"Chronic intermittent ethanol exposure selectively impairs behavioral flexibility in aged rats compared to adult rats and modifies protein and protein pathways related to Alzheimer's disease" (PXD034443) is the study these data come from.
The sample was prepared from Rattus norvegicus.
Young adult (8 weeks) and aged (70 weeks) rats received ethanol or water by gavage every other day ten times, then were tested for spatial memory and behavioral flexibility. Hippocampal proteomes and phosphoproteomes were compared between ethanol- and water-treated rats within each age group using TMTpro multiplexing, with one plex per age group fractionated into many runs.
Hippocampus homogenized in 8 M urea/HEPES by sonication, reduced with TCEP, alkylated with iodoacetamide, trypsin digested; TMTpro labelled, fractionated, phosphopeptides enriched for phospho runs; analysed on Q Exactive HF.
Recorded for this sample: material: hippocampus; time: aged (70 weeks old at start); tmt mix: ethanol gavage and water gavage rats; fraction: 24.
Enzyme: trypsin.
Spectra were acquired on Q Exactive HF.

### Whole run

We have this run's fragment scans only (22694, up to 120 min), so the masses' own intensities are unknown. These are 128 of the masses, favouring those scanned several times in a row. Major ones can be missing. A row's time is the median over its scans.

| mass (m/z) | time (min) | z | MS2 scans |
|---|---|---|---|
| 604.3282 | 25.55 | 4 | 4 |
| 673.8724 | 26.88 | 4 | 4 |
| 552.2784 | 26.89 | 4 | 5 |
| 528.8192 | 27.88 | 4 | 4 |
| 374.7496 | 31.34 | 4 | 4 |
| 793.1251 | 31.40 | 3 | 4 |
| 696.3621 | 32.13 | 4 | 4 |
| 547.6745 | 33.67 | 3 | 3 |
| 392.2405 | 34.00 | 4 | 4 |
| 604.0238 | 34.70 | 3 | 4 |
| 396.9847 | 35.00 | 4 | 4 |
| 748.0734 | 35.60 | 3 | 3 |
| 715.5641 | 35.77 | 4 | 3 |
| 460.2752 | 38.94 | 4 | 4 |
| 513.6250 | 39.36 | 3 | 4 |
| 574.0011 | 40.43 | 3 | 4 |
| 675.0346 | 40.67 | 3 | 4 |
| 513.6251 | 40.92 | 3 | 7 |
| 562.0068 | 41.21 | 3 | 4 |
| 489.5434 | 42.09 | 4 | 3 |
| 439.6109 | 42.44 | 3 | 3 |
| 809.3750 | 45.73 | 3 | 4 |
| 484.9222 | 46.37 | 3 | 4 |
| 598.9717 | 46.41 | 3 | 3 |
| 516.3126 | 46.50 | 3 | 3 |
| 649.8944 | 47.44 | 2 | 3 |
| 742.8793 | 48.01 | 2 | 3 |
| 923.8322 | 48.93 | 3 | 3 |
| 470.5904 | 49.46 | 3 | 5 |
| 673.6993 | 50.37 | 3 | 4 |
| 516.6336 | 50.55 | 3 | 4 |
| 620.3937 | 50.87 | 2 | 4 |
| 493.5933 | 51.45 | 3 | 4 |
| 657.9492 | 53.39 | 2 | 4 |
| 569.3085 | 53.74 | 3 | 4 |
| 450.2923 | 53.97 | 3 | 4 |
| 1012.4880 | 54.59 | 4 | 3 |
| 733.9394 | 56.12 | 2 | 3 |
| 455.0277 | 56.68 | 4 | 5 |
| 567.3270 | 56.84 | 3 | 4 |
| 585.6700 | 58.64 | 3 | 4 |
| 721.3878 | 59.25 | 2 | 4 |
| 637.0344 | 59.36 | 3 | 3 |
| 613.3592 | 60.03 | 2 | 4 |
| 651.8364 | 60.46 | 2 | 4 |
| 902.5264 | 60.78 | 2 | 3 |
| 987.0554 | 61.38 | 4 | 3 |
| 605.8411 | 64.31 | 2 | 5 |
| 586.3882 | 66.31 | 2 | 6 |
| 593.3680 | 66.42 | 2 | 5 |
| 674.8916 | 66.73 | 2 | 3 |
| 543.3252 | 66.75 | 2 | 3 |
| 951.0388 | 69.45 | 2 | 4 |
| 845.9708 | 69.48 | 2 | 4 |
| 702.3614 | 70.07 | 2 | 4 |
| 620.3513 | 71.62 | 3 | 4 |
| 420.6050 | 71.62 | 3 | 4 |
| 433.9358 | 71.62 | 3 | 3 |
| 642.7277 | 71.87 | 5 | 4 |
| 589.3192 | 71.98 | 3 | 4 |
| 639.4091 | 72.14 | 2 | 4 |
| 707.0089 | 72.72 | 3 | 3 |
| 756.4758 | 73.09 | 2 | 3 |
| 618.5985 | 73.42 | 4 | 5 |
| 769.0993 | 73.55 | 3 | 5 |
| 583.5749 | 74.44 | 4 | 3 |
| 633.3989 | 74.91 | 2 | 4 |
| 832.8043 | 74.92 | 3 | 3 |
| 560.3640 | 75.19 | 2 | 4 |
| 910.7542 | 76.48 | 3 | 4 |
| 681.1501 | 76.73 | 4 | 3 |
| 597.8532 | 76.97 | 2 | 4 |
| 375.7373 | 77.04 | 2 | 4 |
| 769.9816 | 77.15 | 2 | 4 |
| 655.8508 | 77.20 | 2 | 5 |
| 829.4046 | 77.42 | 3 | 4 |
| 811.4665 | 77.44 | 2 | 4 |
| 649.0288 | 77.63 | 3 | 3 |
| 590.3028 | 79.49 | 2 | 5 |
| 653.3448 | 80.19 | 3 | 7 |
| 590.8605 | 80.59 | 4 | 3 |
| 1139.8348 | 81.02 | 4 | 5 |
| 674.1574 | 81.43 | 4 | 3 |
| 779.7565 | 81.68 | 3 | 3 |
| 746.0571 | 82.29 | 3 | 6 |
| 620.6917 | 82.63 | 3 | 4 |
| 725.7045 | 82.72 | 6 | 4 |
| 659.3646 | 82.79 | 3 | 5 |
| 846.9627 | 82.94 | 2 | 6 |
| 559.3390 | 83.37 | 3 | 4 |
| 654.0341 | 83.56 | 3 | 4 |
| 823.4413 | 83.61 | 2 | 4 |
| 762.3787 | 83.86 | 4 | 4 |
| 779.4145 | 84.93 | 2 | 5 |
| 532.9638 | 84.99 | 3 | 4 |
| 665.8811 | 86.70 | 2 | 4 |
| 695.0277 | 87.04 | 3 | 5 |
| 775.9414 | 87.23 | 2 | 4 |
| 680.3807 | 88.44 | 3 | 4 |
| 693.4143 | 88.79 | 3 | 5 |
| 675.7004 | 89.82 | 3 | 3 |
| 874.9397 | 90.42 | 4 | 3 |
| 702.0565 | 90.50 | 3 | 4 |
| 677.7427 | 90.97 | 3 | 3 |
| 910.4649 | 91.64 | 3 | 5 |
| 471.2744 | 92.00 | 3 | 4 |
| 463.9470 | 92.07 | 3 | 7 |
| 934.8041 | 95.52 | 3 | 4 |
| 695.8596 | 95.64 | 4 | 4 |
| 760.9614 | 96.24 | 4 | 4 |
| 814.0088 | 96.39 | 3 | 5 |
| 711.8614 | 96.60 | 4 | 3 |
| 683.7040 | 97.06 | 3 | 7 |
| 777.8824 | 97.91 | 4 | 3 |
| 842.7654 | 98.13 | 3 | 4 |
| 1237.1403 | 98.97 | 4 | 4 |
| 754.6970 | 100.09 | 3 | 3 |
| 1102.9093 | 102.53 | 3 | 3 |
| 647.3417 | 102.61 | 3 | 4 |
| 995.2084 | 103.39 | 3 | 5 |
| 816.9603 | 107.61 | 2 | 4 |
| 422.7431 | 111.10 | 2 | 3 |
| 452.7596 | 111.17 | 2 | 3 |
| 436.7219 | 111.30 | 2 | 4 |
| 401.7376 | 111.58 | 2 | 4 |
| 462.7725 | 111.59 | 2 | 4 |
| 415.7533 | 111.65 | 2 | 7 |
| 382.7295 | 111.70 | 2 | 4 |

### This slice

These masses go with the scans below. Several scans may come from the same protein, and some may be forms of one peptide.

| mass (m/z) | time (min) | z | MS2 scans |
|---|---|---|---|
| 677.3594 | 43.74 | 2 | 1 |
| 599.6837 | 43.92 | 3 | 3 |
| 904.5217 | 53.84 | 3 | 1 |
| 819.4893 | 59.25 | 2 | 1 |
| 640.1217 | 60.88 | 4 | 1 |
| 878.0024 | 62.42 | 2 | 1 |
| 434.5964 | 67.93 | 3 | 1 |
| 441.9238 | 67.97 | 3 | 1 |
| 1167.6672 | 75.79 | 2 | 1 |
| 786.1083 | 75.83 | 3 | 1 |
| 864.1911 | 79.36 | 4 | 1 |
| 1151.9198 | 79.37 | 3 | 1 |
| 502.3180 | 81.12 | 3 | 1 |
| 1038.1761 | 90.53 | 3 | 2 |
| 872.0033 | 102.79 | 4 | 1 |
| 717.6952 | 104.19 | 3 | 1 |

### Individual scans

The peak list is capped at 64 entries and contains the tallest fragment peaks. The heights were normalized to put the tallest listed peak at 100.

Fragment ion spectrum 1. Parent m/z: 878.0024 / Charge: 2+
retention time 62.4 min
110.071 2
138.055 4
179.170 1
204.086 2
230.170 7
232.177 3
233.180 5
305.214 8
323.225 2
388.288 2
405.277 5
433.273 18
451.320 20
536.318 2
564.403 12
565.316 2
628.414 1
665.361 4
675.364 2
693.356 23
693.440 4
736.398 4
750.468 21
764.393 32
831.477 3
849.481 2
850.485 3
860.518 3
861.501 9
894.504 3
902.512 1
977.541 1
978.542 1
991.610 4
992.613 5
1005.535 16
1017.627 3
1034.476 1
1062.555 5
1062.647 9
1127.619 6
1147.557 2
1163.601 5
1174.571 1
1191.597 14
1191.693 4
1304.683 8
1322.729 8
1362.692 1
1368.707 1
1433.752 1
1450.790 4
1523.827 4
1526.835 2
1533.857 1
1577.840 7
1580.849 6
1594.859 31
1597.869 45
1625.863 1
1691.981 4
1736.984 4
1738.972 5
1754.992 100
Best candidate: [TMTpro]-QMEALQGELK[TMTpro]
Probability correct: 99%
Competing matches: n/a
Source protein: Early endosome antigen 1 (Eea1, A0A8I6AIN6)
Peak annotations: [(1754.992, "p"), (764.393, "b4"), (693.356, "b3"), (750.468, "y4"), (451.320, "y1"), (433.273, "b1"), (1005.535, "b6"), (1191.597, "b8"), (564.403, "y2"), (861.501, "y5-NH3"), (1062.647, "y7"), (1304.683, "b9"), (1322.729, "y9"), (305.214, "intact tag"), (992.613, "y6 iso1"), (1062.555, "b7"), (1163.601, "a8"), (405.277, "a1"), (693.440, "y3"), (665.361, "a3"), (991.610, "y6"), (736.398, "a4"), (1191.693, "y8"), (860.518, "y5-H2O"), (536.318, "a2"), (978.542, "a6 iso1"), (1174.571, "b8-NH3"), (977.541, "a6")]

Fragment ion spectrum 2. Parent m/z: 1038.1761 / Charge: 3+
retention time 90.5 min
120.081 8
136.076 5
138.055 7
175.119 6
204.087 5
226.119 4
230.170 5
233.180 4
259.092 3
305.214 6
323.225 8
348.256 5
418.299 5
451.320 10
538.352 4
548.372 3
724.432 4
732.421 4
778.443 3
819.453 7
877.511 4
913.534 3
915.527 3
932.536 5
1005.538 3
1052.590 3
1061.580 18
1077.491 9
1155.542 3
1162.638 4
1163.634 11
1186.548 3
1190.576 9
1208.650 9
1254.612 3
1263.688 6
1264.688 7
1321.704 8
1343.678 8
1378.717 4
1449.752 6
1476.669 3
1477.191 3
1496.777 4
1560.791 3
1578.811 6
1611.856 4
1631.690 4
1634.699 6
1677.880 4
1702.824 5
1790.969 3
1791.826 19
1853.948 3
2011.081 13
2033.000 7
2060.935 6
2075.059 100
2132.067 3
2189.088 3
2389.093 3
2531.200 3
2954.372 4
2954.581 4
Best candidate: [TMTpro]-NYPVVSIEDPFDQDDWAAWSK[TMTpro] and a sodium ion in place of a proton (+21.982 Da), position not fixed by the fragments
Probability correct: 40%
Competing matches: n/a
Source protein: Gamma-enolase (Eno2, P07323), if the peptide is right
Peak annotations: [(1791.826, "y12"), (451.320, "y1"), (1321.704, "b9"), (120.081, "imm F"), (2060.935, "b15"), (305.214, "intact tag"), (1702.824, "b12"), (136.076, "imm Y"), (538.352, "y2"), (724.432, "y3"), (877.511, "b5"), (778.443, "b4"), (2531.200, "y19"), (1052.590, "y6"), (2389.093, "b18")]

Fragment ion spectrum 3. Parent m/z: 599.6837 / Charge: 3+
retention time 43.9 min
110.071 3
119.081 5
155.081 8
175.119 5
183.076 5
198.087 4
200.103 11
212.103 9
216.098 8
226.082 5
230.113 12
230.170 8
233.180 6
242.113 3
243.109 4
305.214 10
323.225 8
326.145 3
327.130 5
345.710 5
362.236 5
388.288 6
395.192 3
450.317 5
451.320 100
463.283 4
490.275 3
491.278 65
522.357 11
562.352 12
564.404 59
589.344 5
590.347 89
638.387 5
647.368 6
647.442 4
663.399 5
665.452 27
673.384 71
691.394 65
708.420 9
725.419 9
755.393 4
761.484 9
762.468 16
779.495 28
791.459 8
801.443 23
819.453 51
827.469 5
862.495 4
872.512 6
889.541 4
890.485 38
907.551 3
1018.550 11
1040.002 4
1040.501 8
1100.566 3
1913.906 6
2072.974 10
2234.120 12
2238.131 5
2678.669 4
Best candidate: [TMTpro]-GEVTQAQNTLK[TMTpro]
Probability correct: 99%
Competing matches: n/a
Source protein: Early endosome antigen 1 (Eea1, A0A8I6AIN6)
Peak annotations: [(451.320, "y1"), (590.347, "b3"), (673.384, "b4-H2O"), (691.394, "b4"), (491.278, "b2"), (564.404, "y2"), (819.453, "b5"), (890.485, "b6"), (779.495, "y4"), (665.452, "y3"), (801.443, "b5-H2O"), (762.468, "y4-NH3"), (562.352, "a3"), (230.113, "int(TQ)"), (1018.550, "b7"), (200.103, "int(QA)"), (305.214, "intact tag"), (212.103, "int(TQ-H2O)"), (761.484, "y4-H2O"), (791.459, "a5"), (216.098, "int(NT)"), (663.399, "a4"), (362.236, "b1"), (463.283, "a2"), (862.495, "a6"), (243.109, "int(QN)"), (198.087, "int(NT-H2O)"), (647.442, "y3-H2O"), (889.541, "y5-H2O"), (907.551, "y5")]

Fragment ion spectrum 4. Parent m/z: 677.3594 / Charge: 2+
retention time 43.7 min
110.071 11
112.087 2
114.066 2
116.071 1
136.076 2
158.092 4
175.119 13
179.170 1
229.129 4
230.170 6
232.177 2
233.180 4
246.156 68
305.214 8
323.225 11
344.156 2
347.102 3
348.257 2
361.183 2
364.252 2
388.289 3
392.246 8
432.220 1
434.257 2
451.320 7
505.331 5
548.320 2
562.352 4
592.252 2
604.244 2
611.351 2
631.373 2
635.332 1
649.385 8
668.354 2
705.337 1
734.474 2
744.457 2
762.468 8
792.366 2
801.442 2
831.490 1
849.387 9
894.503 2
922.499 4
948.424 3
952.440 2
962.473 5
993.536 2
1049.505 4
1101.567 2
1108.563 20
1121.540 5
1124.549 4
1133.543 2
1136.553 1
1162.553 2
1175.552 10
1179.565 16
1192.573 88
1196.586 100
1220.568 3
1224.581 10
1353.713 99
Best candidate: [TMTpro]-SLGGTVC[Carbamidomethyl]EAR
Probability correct: 70%
Competing matches: n/a
Source protein: Tectonin beta-propeller repeat containing 2 (Tecpr2, A0ABK0LI88), if the peptide is right
Peak annotations: [(1353.713, "p"), (246.156, "y2"), (1108.563, "b8"), (175.119, "y1"), (849.387, "y8"), (392.246, "b1"), (305.214, "intact tag"), (962.473, "y9"), (505.331, "b2"), (562.352, "b3"), (229.129, "y2-NH3"), (158.092, "y1-NH3"), (792.366, "y7"), (668.354, "p-H2O 2+"), (364.252, "a1"), (112.087, "imm R-NH3")]

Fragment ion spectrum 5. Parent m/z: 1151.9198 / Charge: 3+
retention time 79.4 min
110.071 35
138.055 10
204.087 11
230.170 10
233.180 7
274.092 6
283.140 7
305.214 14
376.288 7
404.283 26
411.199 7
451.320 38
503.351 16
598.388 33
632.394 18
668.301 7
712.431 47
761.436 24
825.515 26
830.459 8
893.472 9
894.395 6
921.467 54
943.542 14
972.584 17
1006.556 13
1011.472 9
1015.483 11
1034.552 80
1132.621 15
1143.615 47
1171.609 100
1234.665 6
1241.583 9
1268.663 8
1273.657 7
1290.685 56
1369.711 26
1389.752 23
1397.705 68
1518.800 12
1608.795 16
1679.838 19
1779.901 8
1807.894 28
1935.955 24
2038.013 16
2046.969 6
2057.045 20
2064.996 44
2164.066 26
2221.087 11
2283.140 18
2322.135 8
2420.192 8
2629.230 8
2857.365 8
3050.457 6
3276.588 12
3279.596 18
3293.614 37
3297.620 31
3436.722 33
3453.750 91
Best candidate: [TMTpro]-VVEEC[Carbamidomethyl]LHPEPNAQQEVGTC[Carbamidomethyl]FLNFK[TMTpro]
Probability correct: 99%
Competing matches: n/a
Source protein: Phosphatidylinositol-3,4,5-trisphosphate-dependent Rac exchange factor 2 (Prex2, A0ABK0L6V7)
Peak annotations: [(1171.609, "b7"), (3453.750, "p"), (1034.552, "b6"), (1397.705, "b9"), (1290.685, "y8"), (921.467, "b5"), (1143.615, "a7"), (712.431, "y3"), (2064.996, "b15"), (451.320, "y1"), (110.071, "imm H"), (598.388, "y2"), (1807.894, "b13"), (1369.711, "a9"), (2164.066, "b16"), (404.283, "b1"), (825.515, "y4"), (1935.955, "b14"), (761.436, "b4"), (1389.752, "y9"), (2057.045, "y15"), (1679.838, "b12"), (632.394, "b3"), (2283.140, "y17"), (972.584, "y5"), (1608.795, "b11"), (503.351, "b2"), (1132.621, "y6"), (305.214, "intact tag"), (1006.556, "a6"), (1518.800, "y10"), (2221.087, "b17"), (893.472, "a5"), (1241.583, "b19 2+"), (2629.230, "b20"), (2322.135, "b18"), (2420.192, "y18"), (1268.663, "b8"), (1779.901, "a13"), (668.301, "int(PNAQQE)"), (283.140, "int(PNA)"), (376.288, "a1"), (411.199, "int(PNAQ)"), (1273.657, "y8-NH3"), (2046.969, "b15-H2O"), (3050.457, "y23")]

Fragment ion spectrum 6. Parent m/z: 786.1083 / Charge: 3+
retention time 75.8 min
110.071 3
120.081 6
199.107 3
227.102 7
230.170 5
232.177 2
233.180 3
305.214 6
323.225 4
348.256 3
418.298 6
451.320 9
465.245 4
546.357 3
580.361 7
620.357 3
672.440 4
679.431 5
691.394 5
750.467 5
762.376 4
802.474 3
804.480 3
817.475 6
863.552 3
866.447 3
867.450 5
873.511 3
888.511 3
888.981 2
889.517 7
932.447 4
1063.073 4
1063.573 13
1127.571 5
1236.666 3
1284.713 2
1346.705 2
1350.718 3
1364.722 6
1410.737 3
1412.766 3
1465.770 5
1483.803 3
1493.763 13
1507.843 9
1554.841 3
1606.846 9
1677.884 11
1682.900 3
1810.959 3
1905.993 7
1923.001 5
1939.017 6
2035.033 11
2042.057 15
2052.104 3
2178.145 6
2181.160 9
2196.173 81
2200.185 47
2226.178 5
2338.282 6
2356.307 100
Best candidate: unknown

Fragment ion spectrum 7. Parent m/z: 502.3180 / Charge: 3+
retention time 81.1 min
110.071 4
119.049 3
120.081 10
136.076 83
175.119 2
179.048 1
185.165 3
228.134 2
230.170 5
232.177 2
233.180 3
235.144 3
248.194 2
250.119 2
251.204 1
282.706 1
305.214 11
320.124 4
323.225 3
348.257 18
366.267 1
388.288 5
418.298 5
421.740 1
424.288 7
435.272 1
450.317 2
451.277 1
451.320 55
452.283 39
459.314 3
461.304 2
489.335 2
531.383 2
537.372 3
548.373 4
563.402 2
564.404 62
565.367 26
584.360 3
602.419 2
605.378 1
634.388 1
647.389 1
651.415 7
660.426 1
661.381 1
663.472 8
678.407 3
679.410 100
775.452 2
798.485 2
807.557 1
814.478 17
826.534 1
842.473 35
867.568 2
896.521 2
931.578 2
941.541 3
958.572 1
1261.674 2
Best candidate: [TMTpro]-FINYVIK[TMTpro]
Probability correct: 99%
Competing matches: n/a
Source protein: N-acetylneuraminate lyase (Npl, Q66H59)
Peak annotations: [(679.410, "b3"), (136.076, "imm Y"), (564.404, "y2"), (451.320, "y1"), (452.283, "b1"), (842.473, "b4"), (565.367, "b2"), (814.478, "a4"), (305.214, "intact tag"), (120.081, "imm F"), (663.472, "y3"), (651.415, "a3"), (424.288, "a1"), (941.541, "b5"), (537.372, "a2"), (228.134, "int(IN)"), (282.706, "y2 2+"), (826.534, "y4")]

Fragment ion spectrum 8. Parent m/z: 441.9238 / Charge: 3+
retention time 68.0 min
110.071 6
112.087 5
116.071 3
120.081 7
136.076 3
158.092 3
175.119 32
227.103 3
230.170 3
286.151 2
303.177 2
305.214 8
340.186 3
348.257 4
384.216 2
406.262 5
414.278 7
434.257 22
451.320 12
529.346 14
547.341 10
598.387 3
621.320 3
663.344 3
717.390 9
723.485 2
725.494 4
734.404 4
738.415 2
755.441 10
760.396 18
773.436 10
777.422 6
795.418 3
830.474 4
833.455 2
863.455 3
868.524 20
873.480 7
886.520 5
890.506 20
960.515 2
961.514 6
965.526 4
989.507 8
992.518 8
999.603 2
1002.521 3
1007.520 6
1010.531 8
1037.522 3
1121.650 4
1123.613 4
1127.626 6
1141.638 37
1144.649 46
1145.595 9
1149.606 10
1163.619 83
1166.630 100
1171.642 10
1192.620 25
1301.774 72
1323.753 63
Best candidate: [TMTpro]-ELPELLQR with a sodium ion in place of a proton (+21.982 Da) (unlocalised)
Probability correct: 90%
Competing matches: n/a
Source protein: Programmed cell death 6-interacting protein (Pdcd6ip, Q9QZA2)
Peak annotations: [(1323.753, "p"), (175.119, "y1"), (434.257, "b1"), (890.506, "y7"), (760.396, "y6-NH3"), (529.346, "y4"), (547.341, "b2"), (305.214, "intact tag"), (873.480, "y7-NH3"), (777.422, "y6"), (112.087, "imm R-NH3"), (406.262, "a1"), (795.418, "b4"), (663.344, "y5-NH3"), (158.092, "y1-NH3"), (286.151, "y2-NH3"), (303.177, "y2")]

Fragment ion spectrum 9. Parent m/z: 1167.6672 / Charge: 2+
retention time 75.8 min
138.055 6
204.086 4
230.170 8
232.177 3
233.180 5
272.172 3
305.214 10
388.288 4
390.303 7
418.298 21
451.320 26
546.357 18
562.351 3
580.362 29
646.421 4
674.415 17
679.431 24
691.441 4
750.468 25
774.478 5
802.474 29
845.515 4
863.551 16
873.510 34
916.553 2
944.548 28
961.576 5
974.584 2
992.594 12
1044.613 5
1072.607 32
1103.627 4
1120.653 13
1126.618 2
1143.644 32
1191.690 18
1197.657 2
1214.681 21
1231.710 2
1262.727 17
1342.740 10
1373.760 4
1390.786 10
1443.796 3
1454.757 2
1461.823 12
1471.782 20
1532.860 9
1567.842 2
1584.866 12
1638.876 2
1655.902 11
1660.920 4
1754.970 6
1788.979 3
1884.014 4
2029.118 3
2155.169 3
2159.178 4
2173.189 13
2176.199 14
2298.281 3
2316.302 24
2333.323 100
Best candidate: [TMTpro]-LQQQAAQAAQELAVEK[TMTpro]
Probability correct: 99%
Competing matches: n/a
Source protein: Early endosome antigen 1 (Eea1, A0A8I6AIN6)
Peak annotations: [(873.510, "b5"), (1072.607, "b7"), (1143.644, "b8"), (580.362, "y2"), (802.474, "b4"), (944.548, "b6"), (451.320, "y1"), (750.468, "y4"), (679.431, "y3"), (418.298, "b1"), (1214.681, "b9"), (1471.782, "b11"), (546.357, "b2"), (1191.690, "y8"), (1262.727, "y9"), (674.415, "b3"), (863.551, "y5"), (1120.653, "y7"), (992.594, "y6"), (1461.823, "y11"), (1584.866, "b12"), (1655.902, "b13"), (1390.786, "y10"), (1342.740, "b10"), (305.214, "intact tag"), (1532.860, "y12"), (390.303, "a1"), (1754.970, "b14"), (774.478, "a4"), (1044.613, "a7"), (1884.014, "b15"), (1660.920, "y13"), (845.515, "a5"), (1373.760, "y10-NH3"), (646.421, "a3"), (1103.627, "y7-NH3"), (562.351, "y2-H2O"), (1788.979, "y14"), (1443.796, "a11"), (916.553, "a6"), (1567.842, "b12-NH3"), (1454.757, "b11-NH3"), (1197.657, "b9-NH3"), (974.584, "y6-H2O"), (1126.618, "b8-NH3"), (1638.876, "b13-NH3")]

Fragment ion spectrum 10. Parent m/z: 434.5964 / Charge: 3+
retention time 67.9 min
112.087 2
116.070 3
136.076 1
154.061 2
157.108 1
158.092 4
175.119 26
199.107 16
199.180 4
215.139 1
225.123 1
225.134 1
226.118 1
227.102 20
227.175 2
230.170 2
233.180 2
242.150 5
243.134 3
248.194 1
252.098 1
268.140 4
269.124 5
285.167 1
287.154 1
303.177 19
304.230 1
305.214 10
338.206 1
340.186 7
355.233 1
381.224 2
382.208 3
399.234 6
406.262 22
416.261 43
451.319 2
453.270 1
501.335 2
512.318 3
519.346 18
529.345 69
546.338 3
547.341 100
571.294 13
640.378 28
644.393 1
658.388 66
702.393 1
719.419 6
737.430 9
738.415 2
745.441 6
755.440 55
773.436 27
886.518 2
Relative to scan 8, this peptide measures about 21.98 Da lighter. The peaks in common include scan 8's b2, y1, y2 and y4. Moved by the same mass: that scan's b4 to 773.436, y6 to 755.440.
Best candidate: [TMTpro]-ELPELLQR
Probability correct: 99%
Competing matches: n/a
Source protein: Programmed cell death 6-interacting protein (Pdcd6ip, Q9QZA2)
Peak annotations: [(547.341, "b2"), (529.345, "y4"), (658.388, "y5"), (755.440, "y6"), (416.261, "y3"), (640.378, "y5-H2O"), (773.436, "b4"), (175.119, "y1"), (406.262, "a1"), (227.102, "int(PE)"), (303.177, "y2"), (519.346, "a2"), (199.107, "int(PE-CO)"), (305.214, "intact tag"), (737.430, "y6-H2O"), (340.186, "int(LPE)"), (745.441, "a4"), (399.234, "y3-NH3"), (242.150, "int(LQ)"), (199.180, "int(LL-CO)"), (158.092, "y1-NH3"), (512.318, "y4-NH3"), (243.134, "int(EL)"), (738.415, "y6-NH3"), (112.087, "imm R-NH3"), (886.518, "b5"), (227.175, "int(LL)"), (453.270, "int(LPEL)"), (644.393, "b3"), (225.123, "int(EL-H2O)"), (215.139, "int(EL-CO)"), (157.108, "y1-H2O"), (355.233, "int(LLQ)"), (285.167, "y2-H2O")]

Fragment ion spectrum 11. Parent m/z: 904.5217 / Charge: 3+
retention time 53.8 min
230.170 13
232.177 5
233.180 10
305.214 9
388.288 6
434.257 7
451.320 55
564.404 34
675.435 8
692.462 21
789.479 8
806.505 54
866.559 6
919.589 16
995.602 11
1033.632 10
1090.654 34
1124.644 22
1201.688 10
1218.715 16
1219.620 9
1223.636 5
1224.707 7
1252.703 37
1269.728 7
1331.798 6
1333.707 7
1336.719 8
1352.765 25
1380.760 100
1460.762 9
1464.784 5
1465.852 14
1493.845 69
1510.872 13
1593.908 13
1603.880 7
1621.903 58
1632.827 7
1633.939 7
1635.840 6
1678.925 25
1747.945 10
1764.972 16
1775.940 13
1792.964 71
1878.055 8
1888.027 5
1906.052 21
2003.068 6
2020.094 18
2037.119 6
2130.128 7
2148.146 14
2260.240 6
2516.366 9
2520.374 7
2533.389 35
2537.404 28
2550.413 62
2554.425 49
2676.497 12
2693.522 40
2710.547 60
Best candidate: [TMTpro]-EK[TMTpro]EEQQLQGNINQLK[TMTpro]
Probability correct: 99%
Competing matches: n/a
Source protein: Early endosome antigen 1 (Eea1, A0A8I6AIN6)
Peak annotations: [(1380.760, "b6"), (1792.964, "b10"), (1493.845, "b7"), (1621.903, "b8"), (451.320, "y1"), (806.505, "y4"), (1252.703, "b5"), (1090.654, "y7"), (564.404, "y2"), (1678.925, "b9"), (1352.765, "a6"), (1124.644, "b4"), (1906.052, "b11"), (692.462, "y3"), (2020.094, "b12"), (1764.972, "a10"), (919.589, "y5"), (1218.715, "y8"), (1465.852, "a7"), (2148.146, "b13"), (1593.908, "a8"), (1775.940, "b10-NH3"), (995.602, "b3"), (1033.632, "y6"), (1201.688, "y8-NH3"), (305.214, "intact tag"), (675.435, "y3-NH3"), (789.479, "y4-NH3"), (1878.055, "a11"), (2130.128, "b13-H2O"), (434.257, "b1"), (1224.707, "a5"), (1603.880, "b8-H2O"), (2003.068, "b12-NH3"), (1331.798, "y9"), (866.559, "b2"), (1888.027, "b11-H2O")]

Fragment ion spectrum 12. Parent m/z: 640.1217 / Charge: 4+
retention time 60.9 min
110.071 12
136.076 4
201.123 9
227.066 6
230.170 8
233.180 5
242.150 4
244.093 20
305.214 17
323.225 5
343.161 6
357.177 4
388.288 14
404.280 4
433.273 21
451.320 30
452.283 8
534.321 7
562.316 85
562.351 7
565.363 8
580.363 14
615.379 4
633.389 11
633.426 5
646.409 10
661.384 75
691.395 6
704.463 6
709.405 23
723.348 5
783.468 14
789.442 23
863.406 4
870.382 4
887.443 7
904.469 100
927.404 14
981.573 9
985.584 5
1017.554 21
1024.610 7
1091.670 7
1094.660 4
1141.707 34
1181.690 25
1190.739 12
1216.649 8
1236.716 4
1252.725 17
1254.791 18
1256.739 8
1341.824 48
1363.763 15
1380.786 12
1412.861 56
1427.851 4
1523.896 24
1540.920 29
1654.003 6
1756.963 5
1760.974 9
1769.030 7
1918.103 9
Best candidate: [TMTpro]-QEVQDLQASLK[TMTpro]EEK[TMTpro]
Probability correct: 99%
Competing matches: n/a
Source protein: Early endosome antigen 1 (Eea1, A0A8I6AIN6)
Peak annotations: [(904.469, "b5"), (562.316, "b2"), (661.384, "b3"), (1412.861, "y7"), (1341.824, "y6"), (1141.707, "y4"), (451.320, "y1"), (1540.920, "y8"), (1523.896, "y8-NH3"), (789.442, "b4"), (709.405, "y3"), (1017.554, "b6"), (433.273, "b1"), (244.093, "int(QD)"), (1254.791, "y5"), (305.214, "intact tag"), (580.363, "y2"), (633.389, "a3"), (201.123, "int(SL)"), (1216.649, "b8"), (1769.030, "y10"), (562.351, "y2-H2O"), (887.443, "b5-NH3"), (534.321, "a2"), (704.463, "int(ASLK[TMTpro])"), (691.395, "y3-H2O"), (1654.003, "y9"), (343.161, "int(VQD)"), (633.426, "int(SLK[TMTpro])"), (242.150, "int(LQ)"), (357.177, "int(EVQ)")]

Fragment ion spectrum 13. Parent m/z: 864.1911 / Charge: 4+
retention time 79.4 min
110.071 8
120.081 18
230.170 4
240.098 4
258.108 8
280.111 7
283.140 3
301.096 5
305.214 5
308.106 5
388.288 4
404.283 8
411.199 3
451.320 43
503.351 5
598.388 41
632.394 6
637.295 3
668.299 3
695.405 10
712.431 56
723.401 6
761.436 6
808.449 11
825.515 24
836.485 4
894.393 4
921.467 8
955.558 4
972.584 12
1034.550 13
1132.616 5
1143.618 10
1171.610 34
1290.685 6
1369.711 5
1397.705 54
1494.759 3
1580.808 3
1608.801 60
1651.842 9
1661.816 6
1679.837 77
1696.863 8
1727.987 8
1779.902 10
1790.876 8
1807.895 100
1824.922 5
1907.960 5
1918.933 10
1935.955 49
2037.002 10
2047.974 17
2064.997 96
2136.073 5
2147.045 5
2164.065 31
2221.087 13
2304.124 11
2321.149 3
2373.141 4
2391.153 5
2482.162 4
The same neutral mass as scan 5, at another charge and at about the same time. Shared peaks include scan 5's b17, y1, y2, y3, y4, y5, y6 and y8.
Best candidate: [TMTpro]-VVEEC[Carbamidomethyl]LHPEPNAQQEVGTC[Carbamidomethyl]FLNFK[TMTpro]
Probability correct: 99%
Competing matches: n/a
Source protein: Phosphatidylinositol-3,4,5-trisphosphate-dependent Rac exchange factor 2 (Prex2, A0ABK0L6V7)
Peak annotations: [(1807.895, "b13"), (2064.997, "b15"), (1679.837, "b12"), (1608.801, "b11"), (712.431, "y3"), (1397.705, "b9"), (1935.955, "b14"), (451.320, "y1"), (598.388, "y2"), (1171.610, "b7"), (2164.065, "b16"), (825.515, "y4"), (120.081, "imm F"), (2047.974, "b15-NH3"), (1034.550, "b6"), (2221.087, "b17"), (972.584, "y5"), (2304.124, "b18-H2O"), (1918.933, "b14-NH3"), (1779.902, "a13"), (695.405, "y3-NH3"), (2037.002, "a15"), (1143.618, "a7"), (1651.842, "a12"), (258.108, "int(QE)"), (921.467, "b5"), (1790.876, "b13-NH3"), (110.071, "imm H"), (404.283, "b1"), (280.111, "int(C[Carbamidomethyl]F-CO)"), (632.394, "b3"), (761.436, "b4"), (1290.685, "y8"), (1661.816, "b12-H2O"), (1907.960, "a14"), (2136.073, "a16"), (305.214, "intact tag"), (1132.616, "y6"), (2147.045, "b16-NH3"), (503.351, "b2"), (1369.711, "a9"), (308.106, "int(C[Carbamidomethyl]F)"), (240.098, "int(QE-H2O)"), (955.558, "y5-NH3"), (2482.162, "b19"), (668.299, "int(PNAQQE)"), (411.199, "int(PNAQ)"), (1494.759, "b10"), (1580.808, "a11"), (637.295, "int(PEPNAQ)"), (283.140, "int(PNA)")]

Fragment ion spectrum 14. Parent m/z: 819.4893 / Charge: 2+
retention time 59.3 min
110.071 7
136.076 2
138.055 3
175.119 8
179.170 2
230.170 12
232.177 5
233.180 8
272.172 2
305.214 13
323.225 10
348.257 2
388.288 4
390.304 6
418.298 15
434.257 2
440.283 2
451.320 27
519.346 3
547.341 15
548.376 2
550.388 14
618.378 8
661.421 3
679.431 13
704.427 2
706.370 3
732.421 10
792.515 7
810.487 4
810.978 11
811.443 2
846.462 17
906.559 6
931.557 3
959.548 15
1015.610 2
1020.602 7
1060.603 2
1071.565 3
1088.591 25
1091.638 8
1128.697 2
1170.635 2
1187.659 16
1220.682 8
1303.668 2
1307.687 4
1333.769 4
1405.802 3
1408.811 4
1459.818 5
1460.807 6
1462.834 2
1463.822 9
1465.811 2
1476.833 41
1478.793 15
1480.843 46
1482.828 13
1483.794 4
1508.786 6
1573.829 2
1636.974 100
Best candidate: [TMTpro]-LEANNLEVK[TMTpro]
Probability correct: 99%
Competing matches: n/a
Source protein: Early endosome antigen 1 (Eea1, A0A8I6AIN6)
Peak annotations: [(451.320, "y1"), (1088.591, "b7"), (846.462, "b5"), (1187.659, "b8"), (959.548, "b6"), (418.298, "b1"), (547.341, "b2"), (550.388, "y2"), (305.214, "intact tag"), (679.431, "y3"), (810.978, "p-NH3 2+"), (732.421, "b4"), (1220.682, "y8"), (618.378, "b3"), (1091.638, "y7"), (792.515, "y4"), (1020.602, "y6"), (390.304, "a1"), (906.559, "y5"), (810.487, "p-H2O 2+"), (931.557, "a6"), (1071.565, "b7-NH3"), (661.421, "y3-H2O"), (519.346, "a2"), (704.427, "a4"), (1060.603, "a7"), (1170.635, "b8-NH3")]

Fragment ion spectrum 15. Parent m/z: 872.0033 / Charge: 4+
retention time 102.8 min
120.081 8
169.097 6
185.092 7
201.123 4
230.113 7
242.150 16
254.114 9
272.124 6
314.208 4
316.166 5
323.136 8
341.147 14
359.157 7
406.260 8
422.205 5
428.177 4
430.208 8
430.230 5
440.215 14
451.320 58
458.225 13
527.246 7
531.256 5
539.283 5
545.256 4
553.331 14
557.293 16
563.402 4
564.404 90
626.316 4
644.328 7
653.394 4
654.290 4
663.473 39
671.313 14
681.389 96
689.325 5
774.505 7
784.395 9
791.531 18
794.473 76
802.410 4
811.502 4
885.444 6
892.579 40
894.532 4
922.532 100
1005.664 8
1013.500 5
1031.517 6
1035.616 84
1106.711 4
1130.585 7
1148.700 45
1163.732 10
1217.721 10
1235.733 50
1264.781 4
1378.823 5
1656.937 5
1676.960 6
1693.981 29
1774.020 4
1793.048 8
Best candidate: [TMTpro]-TFQLQLLSPSSSVVPAFNTGTITQVIK[TMTpro]
Probability correct: 99%
Competing matches: n/a
Source protein: AP-1 complex subunit gamma (Ap1g1, A0A8I5Y697)
Peak annotations: [(922.532, "b5"), (681.389, "b3"), (564.404, "y2"), (1035.616, "b6"), (794.473, "b4"), (451.320, "y1"), (1235.733, "b8"), (1148.700, "b7"), (892.579, "y5"), (663.473, "y3"), (1693.981, "y13"), (791.531, "y4"), (557.293, "int(PSSSVV)"), (242.150, "int(QL)"), (553.331, "b2"), (458.225, "int(PSSSV)"), (1217.721, "b8-H2O"), (1163.732, "y8"), (254.114, "int(SPS-H2O)"), (1793.048, "y14"), (430.208, "int(PAFN)"), (1005.664, "y6"), (120.081, "imm F"), (406.260, "b1"), (359.157, "int(SPSS)"), (774.505, "y4-NH3"), (230.113, "int(TQ)"), (185.092, "int(SP)"), (1676.960, "y13-NH3"), (169.097, "int(PA)"), (272.124, "int(SPS)"), (531.256, "int(PAFNT)"), (1378.823, "y10"), (316.166, "int(PAF)"), (1264.781, "y9"), (1774.020, "b14-H2O"), (314.208, "int(LLS)"), (1106.711, "y7"), (201.123, "int(LS)"), (894.532, "a5"), (653.394, "a3")]

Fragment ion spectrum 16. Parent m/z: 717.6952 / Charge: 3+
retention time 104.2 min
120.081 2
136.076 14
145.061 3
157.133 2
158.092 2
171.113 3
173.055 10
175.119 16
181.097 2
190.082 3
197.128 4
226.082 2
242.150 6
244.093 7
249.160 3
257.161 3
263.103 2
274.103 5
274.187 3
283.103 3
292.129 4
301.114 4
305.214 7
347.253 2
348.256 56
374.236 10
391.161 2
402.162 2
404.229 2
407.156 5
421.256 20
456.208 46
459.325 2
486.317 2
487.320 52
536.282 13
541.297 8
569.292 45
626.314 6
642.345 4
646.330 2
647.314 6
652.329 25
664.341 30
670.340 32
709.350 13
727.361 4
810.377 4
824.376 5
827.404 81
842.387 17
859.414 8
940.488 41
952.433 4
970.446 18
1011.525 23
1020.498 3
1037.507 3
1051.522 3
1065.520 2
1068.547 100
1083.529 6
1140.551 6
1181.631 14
Best candidate: [TMTpro]-C[Trioxidation]ITGDQLGALYQDFVR
Probability correct: 90%
Competing matches: n/a
Source protein: Gamma-enolase (Eno2, P07323)
Peak annotations: [(1068.547, "y9"), (827.404, "y6"), (456.208, "b1"), (569.292, "b2"), (940.488, "y7"), (670.340, "b3"), (664.341, "y5"), (652.329, "b3-H2O"), (1011.525, "y8"), (421.256, "y3"), (970.446, "b6"), (842.387, "b5"), (175.119, "y1"), (1181.631, "y10"), (136.076, "imm Y"), (536.282, "y4"), (709.350, "b4-H2O"), (173.055, "int(GD)"), (541.297, "a2"), (244.093, "int(DQ)"), (305.214, "intact tag"), (1083.529, "b7"), (242.150, "int(QL)"), (1140.551, "b8"), (647.314, "y5-NH3"), (824.376, "b5-H2O"), (274.103, "int(TGD)"), (407.156, "int(YQD)"), (952.433, "b6-H2O"), (301.114, "int(GDQ)"), (727.361, "b4"), (810.377, "y6-NH3"), (642.345, "a3"), (292.129, "int(YQ)"), (274.187, "y2"), (1051.522, "y9-NH3"), (171.113, "int(LG)"), (145.061, "int(GD-CO)"), (257.161, "y2-NH3"), (646.330, "y5-H2O"), (391.161, "int(QDF)"), (120.081, "imm F"), (1065.520, "b7-H2O"), (402.162, "int(TGDQ)"), (404.229, "y3-NH3"), (263.103, "int(DF)"), (158.092, "y1-NH3")]

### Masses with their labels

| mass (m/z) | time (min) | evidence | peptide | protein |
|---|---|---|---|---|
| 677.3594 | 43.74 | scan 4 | [TMTpro]-SLGGTVC[Carbamidomethyl]EAR (uncertain) | Tecpr2, if the peptide is right |
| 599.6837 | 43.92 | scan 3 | [TMTpro]-GEVTQAQNTLK[TMTpro] | Eea1 |
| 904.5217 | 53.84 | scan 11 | [TMTpro]-EK[TMTpro]EEQQLQGNINQLK[TMTpro] | Eea1 |
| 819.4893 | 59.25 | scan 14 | [TMTpro]-LEANNLEVK[TMTpro] | Eea1 |
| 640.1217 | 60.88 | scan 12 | [TMTpro]-QEVQDLQASLK[TMTpro]EEK[TMTpro] | Eea1 |
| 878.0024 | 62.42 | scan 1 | [TMTpro]-QMEALQGELK[TMTpro] | Eea1 |
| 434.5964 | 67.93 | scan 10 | [TMTpro]-ELPELLQR | Pdcd6ip |
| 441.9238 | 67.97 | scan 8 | [TMTpro]-ELPELLQR plus a sodium ion in place of a proton (+21.982 Da), site not determined | Pdcd6ip |
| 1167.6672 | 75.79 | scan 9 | [TMTpro]-LQQQAAQAAQELAVEK[TMTpro] | Eea1 |
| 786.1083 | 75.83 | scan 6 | not assigned | - |
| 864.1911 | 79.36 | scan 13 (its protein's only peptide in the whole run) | [TMTpro]-VVEEC[Carbamidomethyl]LHPEPNAQQEVGTC[Carbamidomethyl]FLNFK[TMTpro] | Prex2 (rests on one peptide) |
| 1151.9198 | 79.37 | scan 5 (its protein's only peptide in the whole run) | [TMTpro]-VVEEC[Carbamidomethyl]LHPEPNAQQEVGTC[Carbamidomethyl]FLNFK[TMTpro] | Prex2 (rests on one peptide) |
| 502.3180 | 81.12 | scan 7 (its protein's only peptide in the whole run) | [TMTpro]-FINYVIK[TMTpro] | Npl (rests on one peptide) |
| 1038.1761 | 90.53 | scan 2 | [TMTpro]-NYPVVSIEDPFDQDDWAAWSK[TMTpro] + a sodium ion in place of a proton (+21.982 Da) (site open) (only a guess) | Eno2, if the peptide is right |
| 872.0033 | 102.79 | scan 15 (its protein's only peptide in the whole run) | [TMTpro]-TFQLQLLSPSSSVVPAFNTGTITQVIK[TMTpro] | Ap1g1 (rests on one peptide) |
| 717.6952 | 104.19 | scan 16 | [TMTpro]-C[Trioxidation]ITGDQLGALYQDFVR | Eno2 |

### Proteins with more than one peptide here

- Scans 1, 3, 9, 11, 12 and 14: 6 peptides of Early endosome antigen 1 (Eea1, A0A8I6AIN6). These scans cover residues 237-250, 882-890, 1085-1095, 1098-1112, 1121-1130 and 1143-1158 of its 1558 residues.